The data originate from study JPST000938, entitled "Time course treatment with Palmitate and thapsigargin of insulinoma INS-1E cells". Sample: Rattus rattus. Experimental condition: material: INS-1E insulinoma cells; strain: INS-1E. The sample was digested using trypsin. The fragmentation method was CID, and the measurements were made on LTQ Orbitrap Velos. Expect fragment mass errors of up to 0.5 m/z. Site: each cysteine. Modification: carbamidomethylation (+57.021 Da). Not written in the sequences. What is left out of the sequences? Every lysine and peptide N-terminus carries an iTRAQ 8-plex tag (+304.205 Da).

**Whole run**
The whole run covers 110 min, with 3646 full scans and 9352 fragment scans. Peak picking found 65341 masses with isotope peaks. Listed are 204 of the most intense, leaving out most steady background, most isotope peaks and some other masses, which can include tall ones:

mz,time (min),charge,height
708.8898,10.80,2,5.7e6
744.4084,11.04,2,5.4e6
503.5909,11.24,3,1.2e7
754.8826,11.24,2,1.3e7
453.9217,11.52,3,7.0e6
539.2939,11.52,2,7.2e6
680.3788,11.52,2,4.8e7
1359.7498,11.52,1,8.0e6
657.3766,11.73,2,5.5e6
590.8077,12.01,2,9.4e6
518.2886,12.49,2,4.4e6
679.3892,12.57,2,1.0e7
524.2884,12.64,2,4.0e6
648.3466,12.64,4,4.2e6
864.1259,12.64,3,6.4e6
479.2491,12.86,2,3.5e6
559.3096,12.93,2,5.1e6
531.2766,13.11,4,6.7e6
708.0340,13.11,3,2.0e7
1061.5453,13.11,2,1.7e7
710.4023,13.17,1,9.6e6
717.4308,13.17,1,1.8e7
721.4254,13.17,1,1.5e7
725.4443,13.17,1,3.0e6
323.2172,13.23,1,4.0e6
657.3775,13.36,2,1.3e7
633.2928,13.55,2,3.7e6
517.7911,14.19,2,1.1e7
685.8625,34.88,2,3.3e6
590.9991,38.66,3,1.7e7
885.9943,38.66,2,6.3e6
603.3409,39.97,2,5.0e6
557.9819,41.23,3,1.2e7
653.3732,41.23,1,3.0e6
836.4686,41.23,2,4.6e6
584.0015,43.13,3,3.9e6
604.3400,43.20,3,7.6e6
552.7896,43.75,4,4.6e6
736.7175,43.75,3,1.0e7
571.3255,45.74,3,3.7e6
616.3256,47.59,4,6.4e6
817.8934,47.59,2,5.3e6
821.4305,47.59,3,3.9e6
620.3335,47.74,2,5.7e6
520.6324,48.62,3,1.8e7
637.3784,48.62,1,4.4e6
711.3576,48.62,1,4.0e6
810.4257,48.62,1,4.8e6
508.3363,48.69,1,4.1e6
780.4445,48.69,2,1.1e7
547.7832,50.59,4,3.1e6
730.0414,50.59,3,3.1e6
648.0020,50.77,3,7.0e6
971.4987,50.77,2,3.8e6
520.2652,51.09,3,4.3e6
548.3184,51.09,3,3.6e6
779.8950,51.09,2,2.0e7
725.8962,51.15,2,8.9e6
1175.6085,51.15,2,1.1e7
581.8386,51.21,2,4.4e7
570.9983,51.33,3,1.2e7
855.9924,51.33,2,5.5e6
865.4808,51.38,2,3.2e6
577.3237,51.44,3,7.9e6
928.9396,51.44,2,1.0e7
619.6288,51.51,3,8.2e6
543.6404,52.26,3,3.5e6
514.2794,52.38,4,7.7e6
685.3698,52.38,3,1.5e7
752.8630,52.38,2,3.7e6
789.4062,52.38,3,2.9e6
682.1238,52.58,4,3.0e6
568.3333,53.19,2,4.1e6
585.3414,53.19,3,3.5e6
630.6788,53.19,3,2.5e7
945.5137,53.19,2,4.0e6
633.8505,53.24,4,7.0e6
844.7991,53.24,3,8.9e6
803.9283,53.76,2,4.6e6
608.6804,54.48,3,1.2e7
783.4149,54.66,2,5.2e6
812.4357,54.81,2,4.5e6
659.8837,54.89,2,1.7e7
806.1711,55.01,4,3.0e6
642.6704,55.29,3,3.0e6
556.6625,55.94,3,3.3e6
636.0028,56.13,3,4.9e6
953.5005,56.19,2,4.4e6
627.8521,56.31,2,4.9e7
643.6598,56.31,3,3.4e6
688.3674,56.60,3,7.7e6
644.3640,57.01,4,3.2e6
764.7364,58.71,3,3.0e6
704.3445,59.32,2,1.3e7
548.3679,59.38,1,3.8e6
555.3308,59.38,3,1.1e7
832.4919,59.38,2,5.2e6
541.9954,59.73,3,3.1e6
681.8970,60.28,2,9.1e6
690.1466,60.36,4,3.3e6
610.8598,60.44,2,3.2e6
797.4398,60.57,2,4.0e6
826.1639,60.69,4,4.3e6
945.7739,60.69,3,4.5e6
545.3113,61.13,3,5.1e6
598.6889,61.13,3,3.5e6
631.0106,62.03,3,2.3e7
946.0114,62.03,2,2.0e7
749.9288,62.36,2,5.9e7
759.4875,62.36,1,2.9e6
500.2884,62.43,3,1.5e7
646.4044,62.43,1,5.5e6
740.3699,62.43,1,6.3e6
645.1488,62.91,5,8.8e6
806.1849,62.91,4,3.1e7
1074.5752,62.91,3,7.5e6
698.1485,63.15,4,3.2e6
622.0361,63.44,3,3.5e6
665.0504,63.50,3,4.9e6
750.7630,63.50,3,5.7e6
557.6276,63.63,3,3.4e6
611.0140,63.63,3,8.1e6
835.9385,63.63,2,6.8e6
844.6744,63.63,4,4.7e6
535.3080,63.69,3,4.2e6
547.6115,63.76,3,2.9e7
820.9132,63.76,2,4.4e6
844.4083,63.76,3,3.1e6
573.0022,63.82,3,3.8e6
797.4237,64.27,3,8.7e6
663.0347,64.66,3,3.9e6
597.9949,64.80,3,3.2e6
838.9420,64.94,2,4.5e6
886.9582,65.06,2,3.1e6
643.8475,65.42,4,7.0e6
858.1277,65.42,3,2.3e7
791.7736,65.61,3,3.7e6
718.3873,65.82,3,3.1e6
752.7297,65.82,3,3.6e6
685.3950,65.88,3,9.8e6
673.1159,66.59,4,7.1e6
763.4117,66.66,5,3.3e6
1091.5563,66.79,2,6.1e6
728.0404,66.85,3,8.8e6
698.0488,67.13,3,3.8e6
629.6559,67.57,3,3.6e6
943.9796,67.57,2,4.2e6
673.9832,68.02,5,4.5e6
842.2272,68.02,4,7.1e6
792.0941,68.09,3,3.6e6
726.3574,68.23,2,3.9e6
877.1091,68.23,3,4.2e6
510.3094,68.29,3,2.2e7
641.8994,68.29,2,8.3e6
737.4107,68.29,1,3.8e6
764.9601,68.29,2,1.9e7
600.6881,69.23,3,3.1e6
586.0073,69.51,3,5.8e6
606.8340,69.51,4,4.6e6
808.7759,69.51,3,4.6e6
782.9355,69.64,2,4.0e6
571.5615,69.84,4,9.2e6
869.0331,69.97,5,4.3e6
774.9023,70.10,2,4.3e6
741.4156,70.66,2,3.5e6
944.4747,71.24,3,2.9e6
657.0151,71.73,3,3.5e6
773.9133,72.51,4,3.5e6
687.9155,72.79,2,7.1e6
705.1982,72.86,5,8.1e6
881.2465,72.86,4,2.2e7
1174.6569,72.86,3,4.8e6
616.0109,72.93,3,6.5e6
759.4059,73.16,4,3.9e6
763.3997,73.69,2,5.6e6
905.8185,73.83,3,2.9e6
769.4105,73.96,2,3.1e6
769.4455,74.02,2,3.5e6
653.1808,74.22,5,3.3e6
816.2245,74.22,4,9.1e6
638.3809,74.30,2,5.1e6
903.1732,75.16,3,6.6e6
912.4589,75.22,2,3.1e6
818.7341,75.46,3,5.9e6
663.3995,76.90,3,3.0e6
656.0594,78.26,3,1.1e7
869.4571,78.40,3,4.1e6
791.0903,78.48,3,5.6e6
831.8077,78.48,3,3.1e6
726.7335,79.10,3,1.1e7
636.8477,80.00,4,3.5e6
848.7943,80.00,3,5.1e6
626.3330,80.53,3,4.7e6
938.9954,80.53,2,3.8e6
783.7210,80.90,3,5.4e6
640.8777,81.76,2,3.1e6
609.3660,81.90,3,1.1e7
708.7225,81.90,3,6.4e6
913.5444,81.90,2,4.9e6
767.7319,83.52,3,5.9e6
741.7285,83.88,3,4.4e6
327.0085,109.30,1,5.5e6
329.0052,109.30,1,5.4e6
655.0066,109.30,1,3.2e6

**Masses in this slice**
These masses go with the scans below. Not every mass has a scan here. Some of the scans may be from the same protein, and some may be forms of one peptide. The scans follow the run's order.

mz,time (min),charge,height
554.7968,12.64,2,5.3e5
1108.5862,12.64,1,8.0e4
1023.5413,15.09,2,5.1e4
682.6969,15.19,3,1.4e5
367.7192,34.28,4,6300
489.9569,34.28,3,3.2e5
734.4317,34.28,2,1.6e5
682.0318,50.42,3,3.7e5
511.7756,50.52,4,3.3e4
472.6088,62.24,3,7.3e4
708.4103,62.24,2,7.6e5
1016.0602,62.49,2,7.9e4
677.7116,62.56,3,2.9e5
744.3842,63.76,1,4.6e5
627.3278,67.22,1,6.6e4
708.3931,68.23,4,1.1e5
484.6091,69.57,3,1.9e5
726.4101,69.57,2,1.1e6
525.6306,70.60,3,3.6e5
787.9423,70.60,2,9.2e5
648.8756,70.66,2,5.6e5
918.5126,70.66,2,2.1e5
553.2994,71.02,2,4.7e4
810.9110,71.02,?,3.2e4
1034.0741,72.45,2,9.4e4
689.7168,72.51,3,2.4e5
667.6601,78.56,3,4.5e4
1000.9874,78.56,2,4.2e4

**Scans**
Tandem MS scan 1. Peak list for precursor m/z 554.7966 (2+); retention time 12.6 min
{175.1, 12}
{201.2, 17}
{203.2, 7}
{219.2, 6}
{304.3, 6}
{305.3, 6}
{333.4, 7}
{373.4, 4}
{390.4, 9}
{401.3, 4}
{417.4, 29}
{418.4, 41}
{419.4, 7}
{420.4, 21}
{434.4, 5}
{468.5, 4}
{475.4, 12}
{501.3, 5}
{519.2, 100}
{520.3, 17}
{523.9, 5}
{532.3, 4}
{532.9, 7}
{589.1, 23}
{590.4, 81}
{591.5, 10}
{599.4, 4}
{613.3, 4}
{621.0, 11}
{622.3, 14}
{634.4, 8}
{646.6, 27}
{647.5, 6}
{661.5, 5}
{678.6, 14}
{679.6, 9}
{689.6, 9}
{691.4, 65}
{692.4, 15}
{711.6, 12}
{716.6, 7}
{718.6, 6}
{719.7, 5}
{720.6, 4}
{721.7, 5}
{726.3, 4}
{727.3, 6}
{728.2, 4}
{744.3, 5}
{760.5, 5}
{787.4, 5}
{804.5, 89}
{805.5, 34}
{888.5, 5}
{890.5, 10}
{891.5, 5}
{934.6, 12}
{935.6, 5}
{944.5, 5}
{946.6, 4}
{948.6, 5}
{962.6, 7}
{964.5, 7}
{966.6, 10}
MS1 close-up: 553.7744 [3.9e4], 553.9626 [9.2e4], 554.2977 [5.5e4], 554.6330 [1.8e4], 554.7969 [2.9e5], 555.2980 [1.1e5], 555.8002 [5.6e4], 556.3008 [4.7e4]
Ion assignments: y1+ +R = 175.1 | y2+ +E = 304.3 | y4+ +TN = 519.2 | y5+ +D = 634.4 | y6+ +G = 691.4 | b1+ +L = 418.4 | b2+ +G = 475.4 | b3+ +D = 590.4 | b6+ +TNE = 934.6 | y3-NH3+ = 401.3 | y4-H2O+ = 501.3 | b5-H2O+ = 787.4 | a1+ = 390.4 | b1+ iso1 = 419.4 | y4+ iso1 = 520.3 | b3+ iso1 = 591.5 | y6+ iso1 = 692.4 | b6+ iso1 = 935.6
Sequence: LGDTNER
Certainty: 0.98

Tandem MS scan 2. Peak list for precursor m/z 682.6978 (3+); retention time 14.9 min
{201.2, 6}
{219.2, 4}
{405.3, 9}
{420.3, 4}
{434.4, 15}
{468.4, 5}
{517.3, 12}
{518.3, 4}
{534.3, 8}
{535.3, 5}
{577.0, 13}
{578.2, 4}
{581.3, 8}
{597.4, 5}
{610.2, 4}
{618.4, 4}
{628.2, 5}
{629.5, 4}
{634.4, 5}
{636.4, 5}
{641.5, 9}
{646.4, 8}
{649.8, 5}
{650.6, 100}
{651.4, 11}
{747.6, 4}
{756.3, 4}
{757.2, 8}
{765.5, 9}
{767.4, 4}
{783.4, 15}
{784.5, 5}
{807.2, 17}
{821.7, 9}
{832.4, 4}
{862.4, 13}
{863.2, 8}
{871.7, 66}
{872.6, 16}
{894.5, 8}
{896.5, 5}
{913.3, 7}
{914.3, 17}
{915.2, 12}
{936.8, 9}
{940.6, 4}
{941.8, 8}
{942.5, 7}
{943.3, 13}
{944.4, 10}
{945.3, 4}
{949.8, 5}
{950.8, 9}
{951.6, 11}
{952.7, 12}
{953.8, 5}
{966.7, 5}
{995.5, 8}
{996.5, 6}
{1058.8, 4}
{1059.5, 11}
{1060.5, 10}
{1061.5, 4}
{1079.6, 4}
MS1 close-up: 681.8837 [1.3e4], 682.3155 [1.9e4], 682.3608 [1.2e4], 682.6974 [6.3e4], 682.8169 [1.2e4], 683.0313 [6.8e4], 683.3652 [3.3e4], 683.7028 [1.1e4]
Ion assignments: y3+ +TER = 405.3 | y4+ +E = 534.3 | y5+ +K = 966.7 | y7++ +SV = 577.0 | y8++ +E = 641.5 | y11++ +TTE = 807.2 | b1+ +E = 434.4 | b3+ +TT = 636.4 | b4+ +E = 765.5 | b5+ +E = 894.5 | b9++ = 821.7 | b10++ +T = 871.7 | b11++ +E = 936.8 | b3-H2O+ = 618.4 | y4-NH3+ or b2-H2O+ = 517.3
Sequence: ETTEESVKETER
Certainty: 0.99

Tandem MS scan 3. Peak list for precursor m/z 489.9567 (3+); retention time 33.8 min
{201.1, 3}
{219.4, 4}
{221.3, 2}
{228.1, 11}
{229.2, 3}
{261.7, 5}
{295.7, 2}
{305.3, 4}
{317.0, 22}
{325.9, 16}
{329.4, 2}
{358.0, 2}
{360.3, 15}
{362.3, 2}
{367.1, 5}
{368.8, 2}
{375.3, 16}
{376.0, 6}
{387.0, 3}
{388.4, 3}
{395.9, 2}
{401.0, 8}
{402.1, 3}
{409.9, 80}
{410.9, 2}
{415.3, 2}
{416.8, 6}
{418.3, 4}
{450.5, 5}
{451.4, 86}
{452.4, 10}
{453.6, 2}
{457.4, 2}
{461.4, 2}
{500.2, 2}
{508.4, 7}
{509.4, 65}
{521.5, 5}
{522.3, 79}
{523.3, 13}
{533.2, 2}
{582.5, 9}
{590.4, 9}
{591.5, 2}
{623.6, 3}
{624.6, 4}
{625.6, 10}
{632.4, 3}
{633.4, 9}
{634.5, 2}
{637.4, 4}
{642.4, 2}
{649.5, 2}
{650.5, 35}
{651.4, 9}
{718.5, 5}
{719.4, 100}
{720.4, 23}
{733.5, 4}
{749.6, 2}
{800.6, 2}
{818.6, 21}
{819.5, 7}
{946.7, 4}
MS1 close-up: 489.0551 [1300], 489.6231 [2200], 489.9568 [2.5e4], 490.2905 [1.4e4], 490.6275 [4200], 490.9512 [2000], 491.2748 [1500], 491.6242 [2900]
Ion assignments: y1+ +K = 451.4 | y2+ +A = 522.3 | y2++ = 261.7 | y3+ +Q = 650.5 | y3++ = 325.9 | y4+ +V = 749.6 | y4++ = 375.3 | b1+ +G = 362.3 | b3+ +DL = 590.4 | b4+ +E = 719.4 | b4++ = 360.3 | b5+ +V = 818.6 | b5++ = 409.9 | b6+ +Q = 946.7 | b7++ +A = 509.4 | y3-H2O+ = 632.4 | y3-NH3+ = 633.4 | b5-H2O++ = 401.0 | y1+ iso1 = 452.4 | y2+ iso1 = 523.3 | b3+ iso1 = 591.5 | y3-NH3+ iso1 = 634.5 | y3+ iso1 = 651.4 | b4+ iso1 = 720.4 | b5+ iso1 = 819.5
Sequence: GDLEVQAK
Certainty: 0.98

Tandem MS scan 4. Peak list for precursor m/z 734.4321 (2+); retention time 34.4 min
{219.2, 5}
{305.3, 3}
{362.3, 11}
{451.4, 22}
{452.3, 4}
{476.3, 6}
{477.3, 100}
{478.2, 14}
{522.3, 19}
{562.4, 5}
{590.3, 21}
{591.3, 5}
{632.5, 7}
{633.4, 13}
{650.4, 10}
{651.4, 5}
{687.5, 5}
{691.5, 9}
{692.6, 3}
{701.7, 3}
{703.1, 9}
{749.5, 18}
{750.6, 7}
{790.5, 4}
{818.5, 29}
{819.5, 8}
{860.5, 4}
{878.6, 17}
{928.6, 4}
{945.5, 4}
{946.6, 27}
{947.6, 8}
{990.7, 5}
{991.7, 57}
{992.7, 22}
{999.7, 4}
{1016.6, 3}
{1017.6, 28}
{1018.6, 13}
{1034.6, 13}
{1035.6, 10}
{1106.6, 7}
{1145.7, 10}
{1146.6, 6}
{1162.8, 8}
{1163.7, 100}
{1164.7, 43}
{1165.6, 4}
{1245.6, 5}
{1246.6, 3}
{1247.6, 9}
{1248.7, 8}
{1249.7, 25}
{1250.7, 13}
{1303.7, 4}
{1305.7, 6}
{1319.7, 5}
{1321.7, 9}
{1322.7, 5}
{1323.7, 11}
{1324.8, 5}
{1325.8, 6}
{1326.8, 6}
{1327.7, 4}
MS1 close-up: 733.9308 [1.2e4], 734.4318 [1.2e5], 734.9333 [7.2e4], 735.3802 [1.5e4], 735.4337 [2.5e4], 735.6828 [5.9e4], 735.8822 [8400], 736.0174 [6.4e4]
The same neutral mass as scan 3, in a different charge state. Recurring here: that scan's b1+, b3+, b5+, b6+, y1+, y2+, y3+ and y4+.
Ion assignments: y1+ +K = 451.4 | y2+ +A = 522.3 | y3+ +Q = 650.4 | y4+ +V = 749.5 | y5+ +E = 878.6 | y6+ +L = 991.7 | y7+ +D = 1106.6 | b1+ +G = 362.3 | b2+ +D = 477.3 | b3+ +L = 590.3 | b5+ +EV = 818.5 | b6+ +Q = 946.6 | b7+ +A = 1017.6 | y3-H2O+ = 632.5 | y3-NH3+ = 633.4 | y5-H2O+ = 860.5 | b6-H2O+ = 928.6 | b7-H2O+ = 999.7 | a3+ = 562.4 | a5+ = 790.5 | y1+ iso1 = 452.3 | b2+ iso1 = 478.2 | b3+ iso1 = 591.3 | y3+ iso1 = 651.4 | y4+ iso1 = 750.6 | b5+ iso1 = 819.5 | b6+ iso1 = 947.6 | y6+ iso1 = 992.7 | b7+ iso1 = 1018.6
Sequence: GDLEVQAK
Certainty: 0.99

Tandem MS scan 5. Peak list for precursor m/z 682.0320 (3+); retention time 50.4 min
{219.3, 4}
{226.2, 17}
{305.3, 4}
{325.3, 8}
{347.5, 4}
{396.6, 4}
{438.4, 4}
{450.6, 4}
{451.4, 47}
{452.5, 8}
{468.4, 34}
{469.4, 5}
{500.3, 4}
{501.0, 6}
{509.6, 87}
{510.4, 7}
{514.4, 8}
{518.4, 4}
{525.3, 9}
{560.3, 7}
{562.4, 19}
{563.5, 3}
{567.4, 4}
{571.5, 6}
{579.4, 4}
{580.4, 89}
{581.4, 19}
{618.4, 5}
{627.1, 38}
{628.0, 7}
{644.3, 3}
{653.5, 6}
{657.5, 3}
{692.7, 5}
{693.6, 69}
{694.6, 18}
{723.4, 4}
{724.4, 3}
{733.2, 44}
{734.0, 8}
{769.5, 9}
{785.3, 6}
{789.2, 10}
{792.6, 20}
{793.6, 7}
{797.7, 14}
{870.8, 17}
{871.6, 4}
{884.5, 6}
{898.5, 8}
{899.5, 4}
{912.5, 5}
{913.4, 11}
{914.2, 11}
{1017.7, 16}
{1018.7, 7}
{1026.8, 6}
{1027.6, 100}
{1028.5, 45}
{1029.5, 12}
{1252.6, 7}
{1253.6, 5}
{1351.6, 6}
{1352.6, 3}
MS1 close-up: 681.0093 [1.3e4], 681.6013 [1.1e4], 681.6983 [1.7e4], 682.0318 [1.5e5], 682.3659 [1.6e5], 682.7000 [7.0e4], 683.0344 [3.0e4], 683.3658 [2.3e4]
Ion assignments: y1+ +K = 451.4 | y1++ = 226.2 | y2+ +E = 580.4 | y3+ +I = 693.6 | y3++ = 347.5 | y4+ +V = 792.6 | y6+ +PQ = 1017.7 | y6++ = 509.6 | y11++ = 789.2 | b1+ +Y = 468.4 | b2+ +G = 525.3 | b4+ +PM(ox) = 769.5 | b5+ +E = 898.5 | b6+ +E = 1027.6 | b6++ = 514.4 | b8+ +PQ = 1252.6 | b8++ = 627.1 | b9+ +V = 1351.6 | b10++ +I = 733.2 | b11++ +E = 797.7 | y2-H2O+ = 562.4 | y1+ iso1 = 452.5 | b1+ iso1 = 469.4 | y2+ iso1 = 581.4 | y3+ iso1 = 694.6 | y4+ iso1 = 793.6 | b5+ iso1 = 899.5 | y6+ iso1 = 1018.7 | b6+ iso1 = 1028.5 | b8+ iso1 = 1253.6 | b9+ iso1 = 1352.6
Sequence: YGPM(ox)EEPQVIEK
Certainty: 0.99

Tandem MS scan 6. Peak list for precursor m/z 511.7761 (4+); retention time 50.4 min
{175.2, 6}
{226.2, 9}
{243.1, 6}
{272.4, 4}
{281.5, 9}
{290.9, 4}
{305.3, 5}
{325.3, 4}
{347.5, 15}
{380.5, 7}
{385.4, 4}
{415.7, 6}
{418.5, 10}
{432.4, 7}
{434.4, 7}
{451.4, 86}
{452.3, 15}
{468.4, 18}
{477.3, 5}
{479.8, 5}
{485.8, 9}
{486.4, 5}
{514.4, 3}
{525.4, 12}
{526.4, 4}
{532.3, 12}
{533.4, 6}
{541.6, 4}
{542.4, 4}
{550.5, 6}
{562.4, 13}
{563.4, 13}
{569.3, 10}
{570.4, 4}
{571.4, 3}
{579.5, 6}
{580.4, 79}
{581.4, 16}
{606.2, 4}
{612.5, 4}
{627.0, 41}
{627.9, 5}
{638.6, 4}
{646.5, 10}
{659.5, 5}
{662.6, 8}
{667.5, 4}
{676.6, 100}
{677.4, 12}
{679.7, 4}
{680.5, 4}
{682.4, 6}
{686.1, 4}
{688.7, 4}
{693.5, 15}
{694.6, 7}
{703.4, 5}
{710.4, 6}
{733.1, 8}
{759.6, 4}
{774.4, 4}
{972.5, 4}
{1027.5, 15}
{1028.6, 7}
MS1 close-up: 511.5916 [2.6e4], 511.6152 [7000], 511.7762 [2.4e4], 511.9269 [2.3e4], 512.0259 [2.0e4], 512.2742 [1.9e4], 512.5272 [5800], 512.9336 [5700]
The same neutral mass as scan 5, in a different charge state and at about the same time. Recurring here: scan 5's b6++, b8++, b10++, y1+, y1++, y2+, y3+ and y3++.
Ion assignments: y1+ +K = 451.4 | y1++ = 226.2 | y2+ +E = 580.4 | y3+ +I = 693.5 | y3++ = 347.5 | y8++ = 638.6 | b1+ +Y = 468.4 | b2+ +G = 525.4 | b6+ = 1027.5 | b6++ = 514.4 | b8++ +PQ = 627.0 | b9++ +V = 676.6 | b10++ +I = 733.1 | y1-NH3+ = 434.4 | y2-H2O+ = 562.4 | y1+ iso1 = 452.3 | b2+ iso1 = 526.4 | y2+ iso1 = 581.4 | y3+ iso1 = 694.6 | b6+ iso1 = 1028.6
Sequence: YGPM(ox)EEPQVIEK
Certainty: 0.99

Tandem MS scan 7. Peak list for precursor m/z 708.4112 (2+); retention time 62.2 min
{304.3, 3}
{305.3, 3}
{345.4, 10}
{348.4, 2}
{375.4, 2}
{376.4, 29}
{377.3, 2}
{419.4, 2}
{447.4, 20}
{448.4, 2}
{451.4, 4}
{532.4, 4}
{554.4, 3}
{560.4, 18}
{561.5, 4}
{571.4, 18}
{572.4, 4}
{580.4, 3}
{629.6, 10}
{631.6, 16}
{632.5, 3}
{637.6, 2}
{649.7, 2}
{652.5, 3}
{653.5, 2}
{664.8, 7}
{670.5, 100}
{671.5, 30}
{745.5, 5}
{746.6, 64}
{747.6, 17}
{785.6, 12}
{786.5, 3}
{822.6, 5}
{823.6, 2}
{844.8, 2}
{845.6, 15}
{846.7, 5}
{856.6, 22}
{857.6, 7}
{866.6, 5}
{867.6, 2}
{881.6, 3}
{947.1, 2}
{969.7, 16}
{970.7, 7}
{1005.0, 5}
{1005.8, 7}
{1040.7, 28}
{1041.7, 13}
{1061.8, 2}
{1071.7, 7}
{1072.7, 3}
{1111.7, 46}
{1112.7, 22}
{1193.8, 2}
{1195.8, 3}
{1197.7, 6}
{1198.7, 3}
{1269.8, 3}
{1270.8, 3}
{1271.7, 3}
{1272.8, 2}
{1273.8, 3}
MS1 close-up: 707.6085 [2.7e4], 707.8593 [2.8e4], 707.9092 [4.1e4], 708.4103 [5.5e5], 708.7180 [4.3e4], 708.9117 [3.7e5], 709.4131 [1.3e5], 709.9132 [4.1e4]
Ion assignments: y3+ +LGR = 345.4 | y5+ +PE = 571.4 | y6+ +V = 670.5 | y7+ +D = 785.6 | y8+ +A = 856.6 | y9+ +L = 969.7 | y10+ +A = 1040.7 | b1+ +A = 376.4 | b2+ +A = 447.4 | b3+ +L = 560.4 | b4+ +A = 631.6 | b5+ +D = 746.6 | b6+ +V = 845.6 | b8+ +PE = 1071.7 | y5-NH3+ = 554.4 | y6-H2O+ = 652.5 | a1+ = 348.4 | a2+ = 419.4 | a3+ = 532.4 | b1+ iso1 = 377.3 | b2+ iso1 = 448.4 | b3+ iso1 = 561.5 | y5+ iso1 = 572.4 | b4+ iso1 = 632.5 | y6+ iso1 = 671.5 | b5+ iso1 = 747.6 | y7+ iso1 = 786.5 | b6+ iso1 = 846.7 | y8+ iso1 = 857.6 | y9+ iso1 = 970.7 | y10+ iso1 = 1041.7 | b8+ iso1 = 1072.7
Sequence: AALADVPELGR
Certainty: 0.99

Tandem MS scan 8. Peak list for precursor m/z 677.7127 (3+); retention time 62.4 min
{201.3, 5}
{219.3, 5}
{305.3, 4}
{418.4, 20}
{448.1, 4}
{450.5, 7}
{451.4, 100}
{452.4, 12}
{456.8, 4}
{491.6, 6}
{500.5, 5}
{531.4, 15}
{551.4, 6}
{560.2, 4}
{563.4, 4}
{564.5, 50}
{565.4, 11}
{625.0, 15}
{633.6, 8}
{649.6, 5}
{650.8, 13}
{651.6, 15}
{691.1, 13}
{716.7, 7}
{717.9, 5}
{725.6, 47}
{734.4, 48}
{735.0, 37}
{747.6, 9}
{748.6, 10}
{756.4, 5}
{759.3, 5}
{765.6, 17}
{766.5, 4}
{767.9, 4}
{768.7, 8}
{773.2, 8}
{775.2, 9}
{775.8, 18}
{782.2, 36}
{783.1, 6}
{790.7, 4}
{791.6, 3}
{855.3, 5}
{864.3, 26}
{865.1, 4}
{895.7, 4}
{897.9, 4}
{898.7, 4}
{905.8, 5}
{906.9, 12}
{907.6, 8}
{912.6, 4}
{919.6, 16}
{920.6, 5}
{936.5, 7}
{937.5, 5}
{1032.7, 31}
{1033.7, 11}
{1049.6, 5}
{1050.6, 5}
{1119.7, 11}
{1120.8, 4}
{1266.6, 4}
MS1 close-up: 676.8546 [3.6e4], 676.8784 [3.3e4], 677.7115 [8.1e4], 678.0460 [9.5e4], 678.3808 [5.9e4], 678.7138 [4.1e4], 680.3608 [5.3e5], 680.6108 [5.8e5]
Ion assignments: y1+ +K = 451.4 | y2+ +I = 564.5 | y3+ +S = 651.6 | y4+ +N = 765.6 | y5+ +M(ox) = 912.6 | y5++ = 456.8 | y6++ +S = 500.5 | b1+ +L = 418.4 | b2+ +L = 531.4 | b4+ +ES = 747.6 | b6+ +GD = 919.6 | b7+ +L = 1032.7 | b8+ +S = 1119.7 | b9+ +M(ox) = 1266.6 | b10++ +N = 691.1 | b11++ +S = 734.4 | y4-NH3+ = 748.6 | b8-H2O++ = 551.4 | b9-H2O++ = 625.0 | b11-H2O++ = 725.6 | b12-H2O++ = 782.2 | y1+ iso1 = 452.4 | y2+ iso1 = 565.4 | y4+ iso1 = 766.5 | b6+ iso1 = 920.6 | b7+ iso1 = 1033.7 | b8+ iso1 = 1120.8
Sequence: LLESGDLSM(ox)NSIK
Certainty: 0.99

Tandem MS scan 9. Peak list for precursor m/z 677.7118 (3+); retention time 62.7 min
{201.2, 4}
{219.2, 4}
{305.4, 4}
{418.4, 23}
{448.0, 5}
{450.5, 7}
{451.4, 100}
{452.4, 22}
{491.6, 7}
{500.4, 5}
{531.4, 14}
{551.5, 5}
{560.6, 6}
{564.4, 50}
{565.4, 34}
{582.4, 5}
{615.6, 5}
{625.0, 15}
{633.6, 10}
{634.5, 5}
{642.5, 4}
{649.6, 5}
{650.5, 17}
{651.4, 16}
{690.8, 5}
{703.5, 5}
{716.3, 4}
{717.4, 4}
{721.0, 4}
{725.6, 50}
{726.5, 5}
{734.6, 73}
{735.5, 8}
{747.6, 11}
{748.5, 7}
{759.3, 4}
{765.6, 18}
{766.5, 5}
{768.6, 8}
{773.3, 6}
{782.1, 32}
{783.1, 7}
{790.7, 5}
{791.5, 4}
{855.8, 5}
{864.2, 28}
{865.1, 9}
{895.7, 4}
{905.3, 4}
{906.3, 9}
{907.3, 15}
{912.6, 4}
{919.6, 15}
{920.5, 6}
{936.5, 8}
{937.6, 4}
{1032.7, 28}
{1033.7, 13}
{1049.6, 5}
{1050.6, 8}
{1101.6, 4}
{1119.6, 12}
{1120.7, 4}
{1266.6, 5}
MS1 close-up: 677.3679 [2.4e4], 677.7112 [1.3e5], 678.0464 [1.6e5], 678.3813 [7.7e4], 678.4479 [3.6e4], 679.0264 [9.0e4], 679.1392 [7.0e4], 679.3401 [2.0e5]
The same precursor as scan 8 and at about the same time. Shared peaks include scan 8's b10++, b11++, y1+, y2+, y3+, y4+, y5+ and y6++.
Ion assignments: y1+ +K = 451.4 | y2+ +I = 564.4 | y3+ +S = 651.4 | y4+ +N = 765.6 | y5+ +M(ox) = 912.6 | y6++ +S = 500.4 | b1+ +L = 418.4 | b2+ +L = 531.4 | b4+ +ES = 747.6 | b6+ +GD = 919.6 | b7+ +L = 1032.7 | b8+ +S = 1119.6 | b8++ = 560.6 | b9+ +M(ox) = 1266.6 | b10++ +N = 690.8 | b11++ +S = 734.6 | b3-H2O+ = 642.5 | b8-H2O+ = 1101.6 | b8-H2O++ = 551.5 | b9-H2O++ = 625.0 | b11-H2O++ = 725.6 | b12-H2O++ = 782.1 | y1+ iso1 = 452.4 | y4+ iso1 = 766.5 | b6+ iso1 = 920.5 | b7+ iso1 = 1033.7 | b8+ iso1 = 1120.7
Sequence: LLESGDLSM(ox)NSIK
Certainty: 0.99

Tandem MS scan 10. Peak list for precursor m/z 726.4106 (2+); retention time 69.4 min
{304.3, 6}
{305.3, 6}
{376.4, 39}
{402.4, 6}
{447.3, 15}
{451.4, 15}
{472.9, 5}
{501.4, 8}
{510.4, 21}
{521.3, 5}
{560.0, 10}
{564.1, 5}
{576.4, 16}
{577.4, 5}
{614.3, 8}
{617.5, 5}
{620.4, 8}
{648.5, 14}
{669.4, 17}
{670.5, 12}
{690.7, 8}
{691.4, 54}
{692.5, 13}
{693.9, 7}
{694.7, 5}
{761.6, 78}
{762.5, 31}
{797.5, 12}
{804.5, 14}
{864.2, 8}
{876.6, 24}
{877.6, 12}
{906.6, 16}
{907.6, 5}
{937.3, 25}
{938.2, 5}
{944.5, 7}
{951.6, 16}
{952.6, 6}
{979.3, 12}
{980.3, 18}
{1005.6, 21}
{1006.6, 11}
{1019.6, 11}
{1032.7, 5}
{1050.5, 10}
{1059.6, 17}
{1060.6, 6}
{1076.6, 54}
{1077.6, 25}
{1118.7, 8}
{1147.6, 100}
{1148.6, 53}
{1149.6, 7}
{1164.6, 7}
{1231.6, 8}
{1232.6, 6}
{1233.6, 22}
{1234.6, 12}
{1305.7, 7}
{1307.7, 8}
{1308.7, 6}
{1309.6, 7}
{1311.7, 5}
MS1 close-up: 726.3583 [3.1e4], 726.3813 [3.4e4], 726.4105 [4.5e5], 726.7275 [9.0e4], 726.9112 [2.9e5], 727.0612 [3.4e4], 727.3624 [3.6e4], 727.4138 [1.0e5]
Ion assignments: y3+ +NIR = 402.4 | y4+ +V = 501.4 | y5+ +F = 648.5 | y6+ +L = 761.6 | y7+ +D = 876.6 | y8+ +E = 1005.6 | y9+ +A = 1076.6 | b1+ +A = 376.4 | b2+ +A = 447.3 | b3+ +E = 576.4 | b4+ +D = 691.4 | b5+ +L = 804.5 | b6+ +F = 951.6 | b7+ +V = 1050.5 | b8+ +N = 1164.6 | y9-NH3+ = 1059.6 | b7-H2O+ = 1032.7 | b8-NH3+ = 1147.6 | b3+ iso1 = 577.4 | b4+ iso1 = 692.5 | y6+ iso1 = 762.5 | y7+ iso1 = 877.6 | b6+ iso1 = 952.6 | y8+ iso1 = 1006.6 | y9-NH3+ iso1 = 1060.6 | y9+ iso1 = 1077.6 | b8-NH3+ iso1 = 1148.6
Sequence: AAEDLFVNIR
Certainty: 0.99

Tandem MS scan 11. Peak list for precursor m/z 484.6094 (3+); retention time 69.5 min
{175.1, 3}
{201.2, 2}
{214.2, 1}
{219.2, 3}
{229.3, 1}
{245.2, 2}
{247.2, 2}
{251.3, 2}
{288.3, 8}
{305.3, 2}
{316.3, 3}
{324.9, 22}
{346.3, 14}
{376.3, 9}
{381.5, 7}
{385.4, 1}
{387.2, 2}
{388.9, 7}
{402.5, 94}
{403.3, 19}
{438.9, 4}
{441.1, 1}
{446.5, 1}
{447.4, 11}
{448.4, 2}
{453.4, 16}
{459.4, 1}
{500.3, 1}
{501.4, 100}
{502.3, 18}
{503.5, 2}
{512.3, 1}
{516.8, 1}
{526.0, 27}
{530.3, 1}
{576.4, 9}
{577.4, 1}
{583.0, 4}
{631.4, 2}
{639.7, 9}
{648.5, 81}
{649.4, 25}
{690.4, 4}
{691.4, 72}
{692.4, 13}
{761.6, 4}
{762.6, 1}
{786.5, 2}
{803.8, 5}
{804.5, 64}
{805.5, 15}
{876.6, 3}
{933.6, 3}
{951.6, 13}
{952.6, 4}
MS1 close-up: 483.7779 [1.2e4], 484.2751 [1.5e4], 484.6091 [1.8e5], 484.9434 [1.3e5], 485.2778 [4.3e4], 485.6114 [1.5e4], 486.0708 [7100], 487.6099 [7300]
Same neutral mass as scan 10, in a different charge state and at about the same time. The peaks in common include scan 10's b3+, b4+, b5+, b6+, y4+, y5+, y6+ and y7+.
Ion assignments: y1+ +R = 175.1 | y2+ +I = 288.3 | y4+ +VN = 501.4 | y4++ = 251.3 | y5+ +F = 648.5 | y5++ = 324.9 | y6+ +L = 761.6 | y6++ = 381.5 | y7+ +D = 876.6 | y7++ = 438.9 | b1+ +A = 376.3 | b2+ +A = 447.4 | b3+ +E = 576.4 | b4+ +D = 691.4 | b4++ = 346.3 | b5+ +L = 804.5 | b6+ +F = 951.6 | b7++ +V = 526.0 | b8++ +N = 583.0 | b9++ +I = 639.7 | b5-H2O+ = 786.5 | b6-H2O+ = 933.6 | b5++ or y3+ = 402.5 | b2+ iso1 = 448.4 | y4+ iso1 = 502.3 | b3+ iso1 = 577.4 | y5+ iso1 = 649.4 | b4+ iso1 = 692.4 | y6+ iso1 = 762.6 | b5+ iso1 = 805.5 | b6+ iso1 = 952.6
Sequence: AAEDLFVNIR
Certainty: 0.99

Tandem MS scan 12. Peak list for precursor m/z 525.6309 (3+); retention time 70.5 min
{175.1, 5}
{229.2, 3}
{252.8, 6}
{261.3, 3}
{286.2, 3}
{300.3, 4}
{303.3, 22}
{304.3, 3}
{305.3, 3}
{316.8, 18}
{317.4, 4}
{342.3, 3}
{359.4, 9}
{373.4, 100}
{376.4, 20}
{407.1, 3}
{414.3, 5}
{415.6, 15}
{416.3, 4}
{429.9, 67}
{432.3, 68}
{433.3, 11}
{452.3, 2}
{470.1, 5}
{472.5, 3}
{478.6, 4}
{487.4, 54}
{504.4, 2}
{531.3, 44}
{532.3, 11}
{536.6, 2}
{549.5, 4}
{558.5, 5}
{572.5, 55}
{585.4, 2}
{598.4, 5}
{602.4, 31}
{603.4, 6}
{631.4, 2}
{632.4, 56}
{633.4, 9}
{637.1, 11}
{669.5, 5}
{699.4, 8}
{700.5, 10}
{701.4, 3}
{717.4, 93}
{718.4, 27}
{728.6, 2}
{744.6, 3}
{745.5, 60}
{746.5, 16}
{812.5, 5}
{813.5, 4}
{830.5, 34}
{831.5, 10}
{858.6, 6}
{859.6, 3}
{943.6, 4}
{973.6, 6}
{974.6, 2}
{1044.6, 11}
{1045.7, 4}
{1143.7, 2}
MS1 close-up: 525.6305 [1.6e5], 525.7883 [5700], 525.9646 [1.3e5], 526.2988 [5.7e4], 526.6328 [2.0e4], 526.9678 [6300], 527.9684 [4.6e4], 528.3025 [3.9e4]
Ion assignments: y1+ +R = 175.1 | y2+ +Q = 303.3 | y3+ +E = 432.3 | y4+ +V = 531.3 | y5+ +A = 602.4 | y6+ +D = 717.4 | y6++ = 359.4 | y7+ +L = 830.5 | y7++ = 415.6 | y8+ +L = 943.6 | y8++ = 472.5 | y9++ +Q = 536.6 | b1+ +A = 376.4 | b2+ +Q = 504.4 | b3+ +Q = 632.4 | b3++ = 316.8 | b4+ +L = 745.5 | b4++ = 373.4 | b5+ +L = 858.6 | b5++ = 429.9 | b6+ +D = 973.6 | b6++ = 487.4 | b7+ +A = 1044.6 | b8+ +V = 1143.7 | b8++ = 572.5 | b9++ +E = 637.1 | y2-NH3+ = 286.2 | y3-H2O+ = 414.3 | y6-H2O+ = 699.4 | y7-H2O+ = 812.5 | b4-NH3+ = 728.6 | y3+ iso1 = 433.3 | y4+ iso1 = 532.3 | y5+ iso1 = 603.4 | b3+ iso1 = 633.4 | y6+ iso1 = 718.4 | b4+ iso1 = 746.5 | y7+ iso1 = 831.5 | b5+ iso1 = 859.6 | b6+ iso1 = 974.6 | b7+ iso1 = 1045.7
Sequence: AQQLLDAVEQR
Certainty: 0.99

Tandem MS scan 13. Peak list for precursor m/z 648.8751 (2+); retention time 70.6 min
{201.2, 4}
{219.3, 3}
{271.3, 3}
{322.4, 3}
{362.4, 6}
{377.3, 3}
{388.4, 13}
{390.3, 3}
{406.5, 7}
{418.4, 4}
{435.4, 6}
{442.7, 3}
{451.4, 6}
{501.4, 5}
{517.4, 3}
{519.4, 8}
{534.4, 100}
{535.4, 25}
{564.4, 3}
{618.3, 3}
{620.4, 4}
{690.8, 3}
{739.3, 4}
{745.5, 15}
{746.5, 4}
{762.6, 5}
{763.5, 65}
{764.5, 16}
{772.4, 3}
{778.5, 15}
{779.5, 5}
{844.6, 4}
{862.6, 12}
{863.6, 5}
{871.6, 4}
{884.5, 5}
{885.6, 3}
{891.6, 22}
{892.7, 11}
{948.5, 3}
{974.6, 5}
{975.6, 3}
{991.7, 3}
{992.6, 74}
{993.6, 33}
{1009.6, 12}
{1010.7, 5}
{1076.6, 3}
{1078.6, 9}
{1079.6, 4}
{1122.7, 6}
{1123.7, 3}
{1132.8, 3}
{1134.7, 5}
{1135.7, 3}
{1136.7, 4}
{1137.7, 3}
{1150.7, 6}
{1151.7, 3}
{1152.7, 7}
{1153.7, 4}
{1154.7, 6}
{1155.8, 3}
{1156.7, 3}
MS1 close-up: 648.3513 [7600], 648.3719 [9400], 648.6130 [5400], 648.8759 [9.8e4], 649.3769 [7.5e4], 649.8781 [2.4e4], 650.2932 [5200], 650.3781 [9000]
Ion assignments: y3+ +FLR = 435.4 | y4+ +V = 534.4 | y6+ +ED = 778.5 | y7+ +L = 891.6 | b2+ +TL = 519.4 | b4+ +ED = 763.5 | b5+ +V = 862.6 | b6+ +F = 1009.6 | b7+ +L = 1122.7 | y2-NH3+ = 271.3 | y3-NH3+ = 418.4 | y4-NH3+ = 517.4 | b2-H2O+ = 501.4 | b4-H2O+ = 745.5 | b5-H2O+ = 844.6 | a3+ = 620.4 | y4+ iso1 = 535.4 | b4-H2O+ iso1 = 746.5 | b4+ iso1 = 764.5 | y6+ iso1 = 779.5 | b5+ iso1 = 863.6 | y7+ iso1 = 892.7 | b6+ iso1 = 1010.7 | b7+ iso1 = 1123.7
Sequence: TLEDVFLR
Certainty: 0.99

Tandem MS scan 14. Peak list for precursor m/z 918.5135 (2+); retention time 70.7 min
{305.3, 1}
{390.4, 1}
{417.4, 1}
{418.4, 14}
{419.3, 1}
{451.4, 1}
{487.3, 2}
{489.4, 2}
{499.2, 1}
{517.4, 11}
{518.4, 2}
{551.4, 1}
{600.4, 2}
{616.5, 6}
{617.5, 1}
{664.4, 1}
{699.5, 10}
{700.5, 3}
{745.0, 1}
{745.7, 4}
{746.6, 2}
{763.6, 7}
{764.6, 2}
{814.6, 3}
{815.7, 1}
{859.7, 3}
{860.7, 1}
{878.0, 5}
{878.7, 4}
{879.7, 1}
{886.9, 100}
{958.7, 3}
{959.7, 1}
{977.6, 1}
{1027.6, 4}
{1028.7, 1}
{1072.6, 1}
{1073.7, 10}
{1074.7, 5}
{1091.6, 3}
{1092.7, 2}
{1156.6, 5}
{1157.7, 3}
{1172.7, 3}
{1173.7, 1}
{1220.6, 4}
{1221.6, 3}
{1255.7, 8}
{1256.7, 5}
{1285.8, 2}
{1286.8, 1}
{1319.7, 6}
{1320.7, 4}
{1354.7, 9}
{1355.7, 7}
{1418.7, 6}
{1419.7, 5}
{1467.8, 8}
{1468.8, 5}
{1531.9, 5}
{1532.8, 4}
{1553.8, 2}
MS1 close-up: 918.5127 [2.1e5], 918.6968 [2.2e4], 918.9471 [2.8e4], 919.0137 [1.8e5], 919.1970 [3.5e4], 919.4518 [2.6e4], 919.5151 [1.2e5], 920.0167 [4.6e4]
Ion assignments: y6+ = 763.6 | y9+ +NVD = 1091.6 | y10+ +E = 1220.6 | y11+ +V = 1319.7 | y12+ +V = 1418.7 | b1+ +L = 418.4 | b2+ +V = 517.4 | b3+ +V = 616.5 | b4+ +E = 745.7 | b5+ +N = 859.7 | b6+ +V = 958.7 | b7+ +D = 1073.7 | b8+ +V = 1172.7 | b9+ +L = 1285.8 | b1+ iso1 = 419.3 | b2+ iso1 = 518.4 | b3+ iso1 = 617.5 | b4+ iso1 = 746.6 | y6+ iso1 = 764.6 | b5+ iso1 = 860.7 | b7+ iso1 = 1074.7 | y9+ iso1 = 1092.7 | b8+ iso1 = 1173.7 | y10+ iso1 = 1221.6 | b9+ iso1 = 1286.8 | y11+ iso1 = 1320.7 | y12+ iso1 = 1419.7
Sequence: LVVENVDVLTQM(ox)R
Certainty: 0.99

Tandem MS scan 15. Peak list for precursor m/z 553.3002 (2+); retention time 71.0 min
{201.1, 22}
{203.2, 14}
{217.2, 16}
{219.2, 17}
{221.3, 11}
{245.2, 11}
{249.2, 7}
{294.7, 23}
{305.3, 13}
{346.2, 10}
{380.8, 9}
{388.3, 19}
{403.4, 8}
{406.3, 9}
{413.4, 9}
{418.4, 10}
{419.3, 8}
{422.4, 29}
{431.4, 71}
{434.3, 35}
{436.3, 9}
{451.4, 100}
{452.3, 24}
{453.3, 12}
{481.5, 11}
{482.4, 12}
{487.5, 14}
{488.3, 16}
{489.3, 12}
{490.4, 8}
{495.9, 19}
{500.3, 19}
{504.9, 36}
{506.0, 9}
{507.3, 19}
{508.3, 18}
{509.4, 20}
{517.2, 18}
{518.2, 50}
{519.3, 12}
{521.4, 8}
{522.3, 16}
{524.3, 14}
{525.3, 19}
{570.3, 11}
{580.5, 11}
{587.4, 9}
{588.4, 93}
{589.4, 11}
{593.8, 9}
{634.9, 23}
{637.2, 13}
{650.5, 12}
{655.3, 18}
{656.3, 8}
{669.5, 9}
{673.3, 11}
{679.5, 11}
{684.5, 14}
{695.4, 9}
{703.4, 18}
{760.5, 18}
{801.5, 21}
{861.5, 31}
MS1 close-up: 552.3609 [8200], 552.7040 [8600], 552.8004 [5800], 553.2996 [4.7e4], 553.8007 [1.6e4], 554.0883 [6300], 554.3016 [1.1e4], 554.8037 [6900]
Ion assignments: no assignments
Sequence: unknown

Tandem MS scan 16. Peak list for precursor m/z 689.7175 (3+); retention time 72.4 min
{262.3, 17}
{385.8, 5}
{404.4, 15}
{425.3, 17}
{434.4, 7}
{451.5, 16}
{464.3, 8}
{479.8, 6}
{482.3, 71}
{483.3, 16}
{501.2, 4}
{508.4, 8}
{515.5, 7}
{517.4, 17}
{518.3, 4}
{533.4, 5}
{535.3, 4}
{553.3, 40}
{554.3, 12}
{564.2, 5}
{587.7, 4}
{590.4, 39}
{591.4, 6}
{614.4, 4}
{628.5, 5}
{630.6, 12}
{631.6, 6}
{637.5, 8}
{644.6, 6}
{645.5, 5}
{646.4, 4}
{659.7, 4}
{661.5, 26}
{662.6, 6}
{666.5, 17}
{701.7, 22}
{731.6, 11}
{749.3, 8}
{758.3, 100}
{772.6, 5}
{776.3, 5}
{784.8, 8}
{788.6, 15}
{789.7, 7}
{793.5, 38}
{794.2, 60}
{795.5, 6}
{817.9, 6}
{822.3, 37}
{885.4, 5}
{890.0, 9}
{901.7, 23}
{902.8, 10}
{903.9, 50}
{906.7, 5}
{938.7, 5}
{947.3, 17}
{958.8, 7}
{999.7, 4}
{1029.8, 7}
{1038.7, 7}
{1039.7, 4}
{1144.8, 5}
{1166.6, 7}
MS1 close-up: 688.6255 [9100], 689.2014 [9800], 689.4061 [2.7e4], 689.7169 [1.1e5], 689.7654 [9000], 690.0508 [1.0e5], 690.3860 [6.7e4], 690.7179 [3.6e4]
Ion assignments: y2+ +SR = 262.3 | y3+ +Y = 425.3 | y4+ +G = 482.3 | y5+ +A = 553.3 | y6+ +L = 666.5 | y9+ +DEQ = 1038.7 | y11+ +GA = 1166.6 | b1+ +V = 404.4 | b2+ +I = 517.4 | b3+ +L = 630.6 | b4+ +T = 731.6 | b5+ +G = 788.6 | b6+ +I = 901.7 | b6++ = 451.5 | b7+ +G = 958.8 | b8+ +A = 1029.8 | b8++ = 515.5 | b9+ +D = 1144.8 | b10++ +E = 637.5 | b11++ +Q = 701.7 | b12++ +L = 758.3 | b13++ +A = 793.5 | b14++ +G = 822.3 | b15++ +Y = 903.9 | b16++ +S = 947.3 | y4-H2O+ = 464.3 | y5-H2O+ = 535.3 | b10-H2O++ = 628.5 | y4+ iso1 = 483.3 | b2+ iso1 = 518.3 | y5+ iso1 = 554.3 | b3+ iso1 = 631.6 | b5+ iso1 = 789.7 | b6+ iso1 = 902.8 | y9+ iso1 = 1039.7
Sequence: VILTGIGADEQLAGYSR
Certainty: 0.99

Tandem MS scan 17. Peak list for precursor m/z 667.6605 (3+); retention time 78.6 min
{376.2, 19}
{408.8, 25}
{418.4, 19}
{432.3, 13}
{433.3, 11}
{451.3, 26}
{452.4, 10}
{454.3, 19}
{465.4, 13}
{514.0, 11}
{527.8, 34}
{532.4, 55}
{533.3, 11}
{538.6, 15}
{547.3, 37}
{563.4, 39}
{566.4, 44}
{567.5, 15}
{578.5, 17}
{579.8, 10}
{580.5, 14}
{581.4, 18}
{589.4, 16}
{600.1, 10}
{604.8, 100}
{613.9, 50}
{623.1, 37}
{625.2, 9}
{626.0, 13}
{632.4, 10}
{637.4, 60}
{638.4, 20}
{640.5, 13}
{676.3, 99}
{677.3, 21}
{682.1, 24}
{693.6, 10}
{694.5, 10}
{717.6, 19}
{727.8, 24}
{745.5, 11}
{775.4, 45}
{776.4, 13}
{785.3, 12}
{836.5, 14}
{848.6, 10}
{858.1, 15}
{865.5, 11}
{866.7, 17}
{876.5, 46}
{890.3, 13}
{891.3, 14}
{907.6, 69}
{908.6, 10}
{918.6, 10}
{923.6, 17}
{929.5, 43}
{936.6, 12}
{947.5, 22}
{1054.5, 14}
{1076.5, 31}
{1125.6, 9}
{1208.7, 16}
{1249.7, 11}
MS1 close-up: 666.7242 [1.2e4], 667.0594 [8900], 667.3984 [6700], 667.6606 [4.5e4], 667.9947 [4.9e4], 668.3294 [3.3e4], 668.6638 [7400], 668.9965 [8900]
Ion assignments: y3+ +YLH = 432.3 | y4+ +D = 547.3 | y5+ +E = 676.3 | y6+ +V = 775.4 | y7+ +T = 876.5 | y8+ +A = 947.5 | b1+ +A = 376.2 | b3+ +GV = 532.4 | b4+ +G = 589.4 | b6+ +SC = 836.5 | b7+ +A = 907.6 | b8+ +F = 1054.5 | b8++ = 527.8 | b9+ +A = 1125.6 | b9++ = 563.4 | b10++ +T = 613.9 | b12++ +VE = 727.8 | b15++ +DYL = 923.6 | b10-H2O+ = 1208.7 | b10-H2O++ = 604.8 | b14-H2O++ = 858.1 | b3+ iso1 = 533.3 | y5+ iso1 = 677.3 | y6+ iso1 = 776.4 | b7+ iso1 = 908.6
Sequence: AGVGSCAFATVEDYLH
Certainty: 0.99

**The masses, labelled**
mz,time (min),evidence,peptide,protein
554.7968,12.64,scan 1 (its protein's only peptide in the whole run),LGDTNER,Mrpl17 (rests on one peptide)
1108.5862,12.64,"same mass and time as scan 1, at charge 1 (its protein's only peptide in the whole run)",LGDTNER,Mrpl17 (rests on one peptide)
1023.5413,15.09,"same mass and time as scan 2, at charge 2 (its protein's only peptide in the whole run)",ETTEESVKETER,Gda (rests on one peptide)
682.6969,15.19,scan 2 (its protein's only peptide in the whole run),ETTEESVKETER,Gda (rests on one peptide)
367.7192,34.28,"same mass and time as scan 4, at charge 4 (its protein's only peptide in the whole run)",GDLEVQAK,Brix1 (rests on one peptide)
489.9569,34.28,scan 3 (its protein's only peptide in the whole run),GDLEVQAK,Brix1 (rests on one peptide)
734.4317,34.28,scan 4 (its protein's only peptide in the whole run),GDLEVQAK,Brix1 (rests on one peptide)
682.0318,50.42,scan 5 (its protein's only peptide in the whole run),YGPM(ox)EEPQVIEK,Gpx4 (rests on one peptide)
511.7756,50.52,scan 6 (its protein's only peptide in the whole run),YGPM(ox)EEPQVIEK,Gpx4 (rests on one peptide)
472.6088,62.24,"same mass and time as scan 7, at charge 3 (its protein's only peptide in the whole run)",AALADVPELGR,Gbe1 (rests on one peptide)
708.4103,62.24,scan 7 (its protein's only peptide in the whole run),AALADVPELGR,Gbe1 (rests on one peptide)
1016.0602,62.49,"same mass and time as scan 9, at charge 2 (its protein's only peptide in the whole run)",LLESGDLSM(ox)NSIK,Ap3d1 (rests on one peptide)
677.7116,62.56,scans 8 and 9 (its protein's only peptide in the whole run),LLESGDLSM(ox)NSIK,Ap3d1 (rests on one peptide)
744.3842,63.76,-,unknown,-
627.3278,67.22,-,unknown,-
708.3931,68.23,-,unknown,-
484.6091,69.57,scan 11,AAEDLFVNIR,Nckap1
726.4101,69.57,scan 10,AAEDLFVNIR,Nckap1
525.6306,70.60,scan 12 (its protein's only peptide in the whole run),AQQLLDAVEQR,C5h1orf122 (rests on one peptide)
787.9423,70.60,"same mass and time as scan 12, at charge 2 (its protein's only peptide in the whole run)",AQQLLDAVEQR,C5h1orf122 (rests on one peptide)
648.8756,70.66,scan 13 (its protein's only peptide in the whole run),TLEDVFLR,Mrps24 (rests on one peptide)
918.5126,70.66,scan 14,LVVENVDVLTQM(ox)R,Nckap1
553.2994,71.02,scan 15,unknown,-
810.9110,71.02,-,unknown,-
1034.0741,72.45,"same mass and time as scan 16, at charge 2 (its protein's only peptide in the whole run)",VILTGIGADEQLAGYSR,Asnsd1 (rests on one peptide)
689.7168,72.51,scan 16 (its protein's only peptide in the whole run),VILTGIGADEQLAGYSR,Asnsd1 (rests on one peptide)
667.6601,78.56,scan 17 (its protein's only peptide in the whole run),AGVGSCAFATVEDYLH,Ranbp9 (rests on one peptide)
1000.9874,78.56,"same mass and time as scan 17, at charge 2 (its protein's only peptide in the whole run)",AGVGSCAFATVEDYLH,Ranbp9 (rests on one peptide)

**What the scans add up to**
- Scans 10, 11 and 14: 2 peptides of Nck-associated protein 1 (Nckap1, P55161, Rattus norvegicus). These scans cover residues 306-315 and 869-881 of its 1128 residues.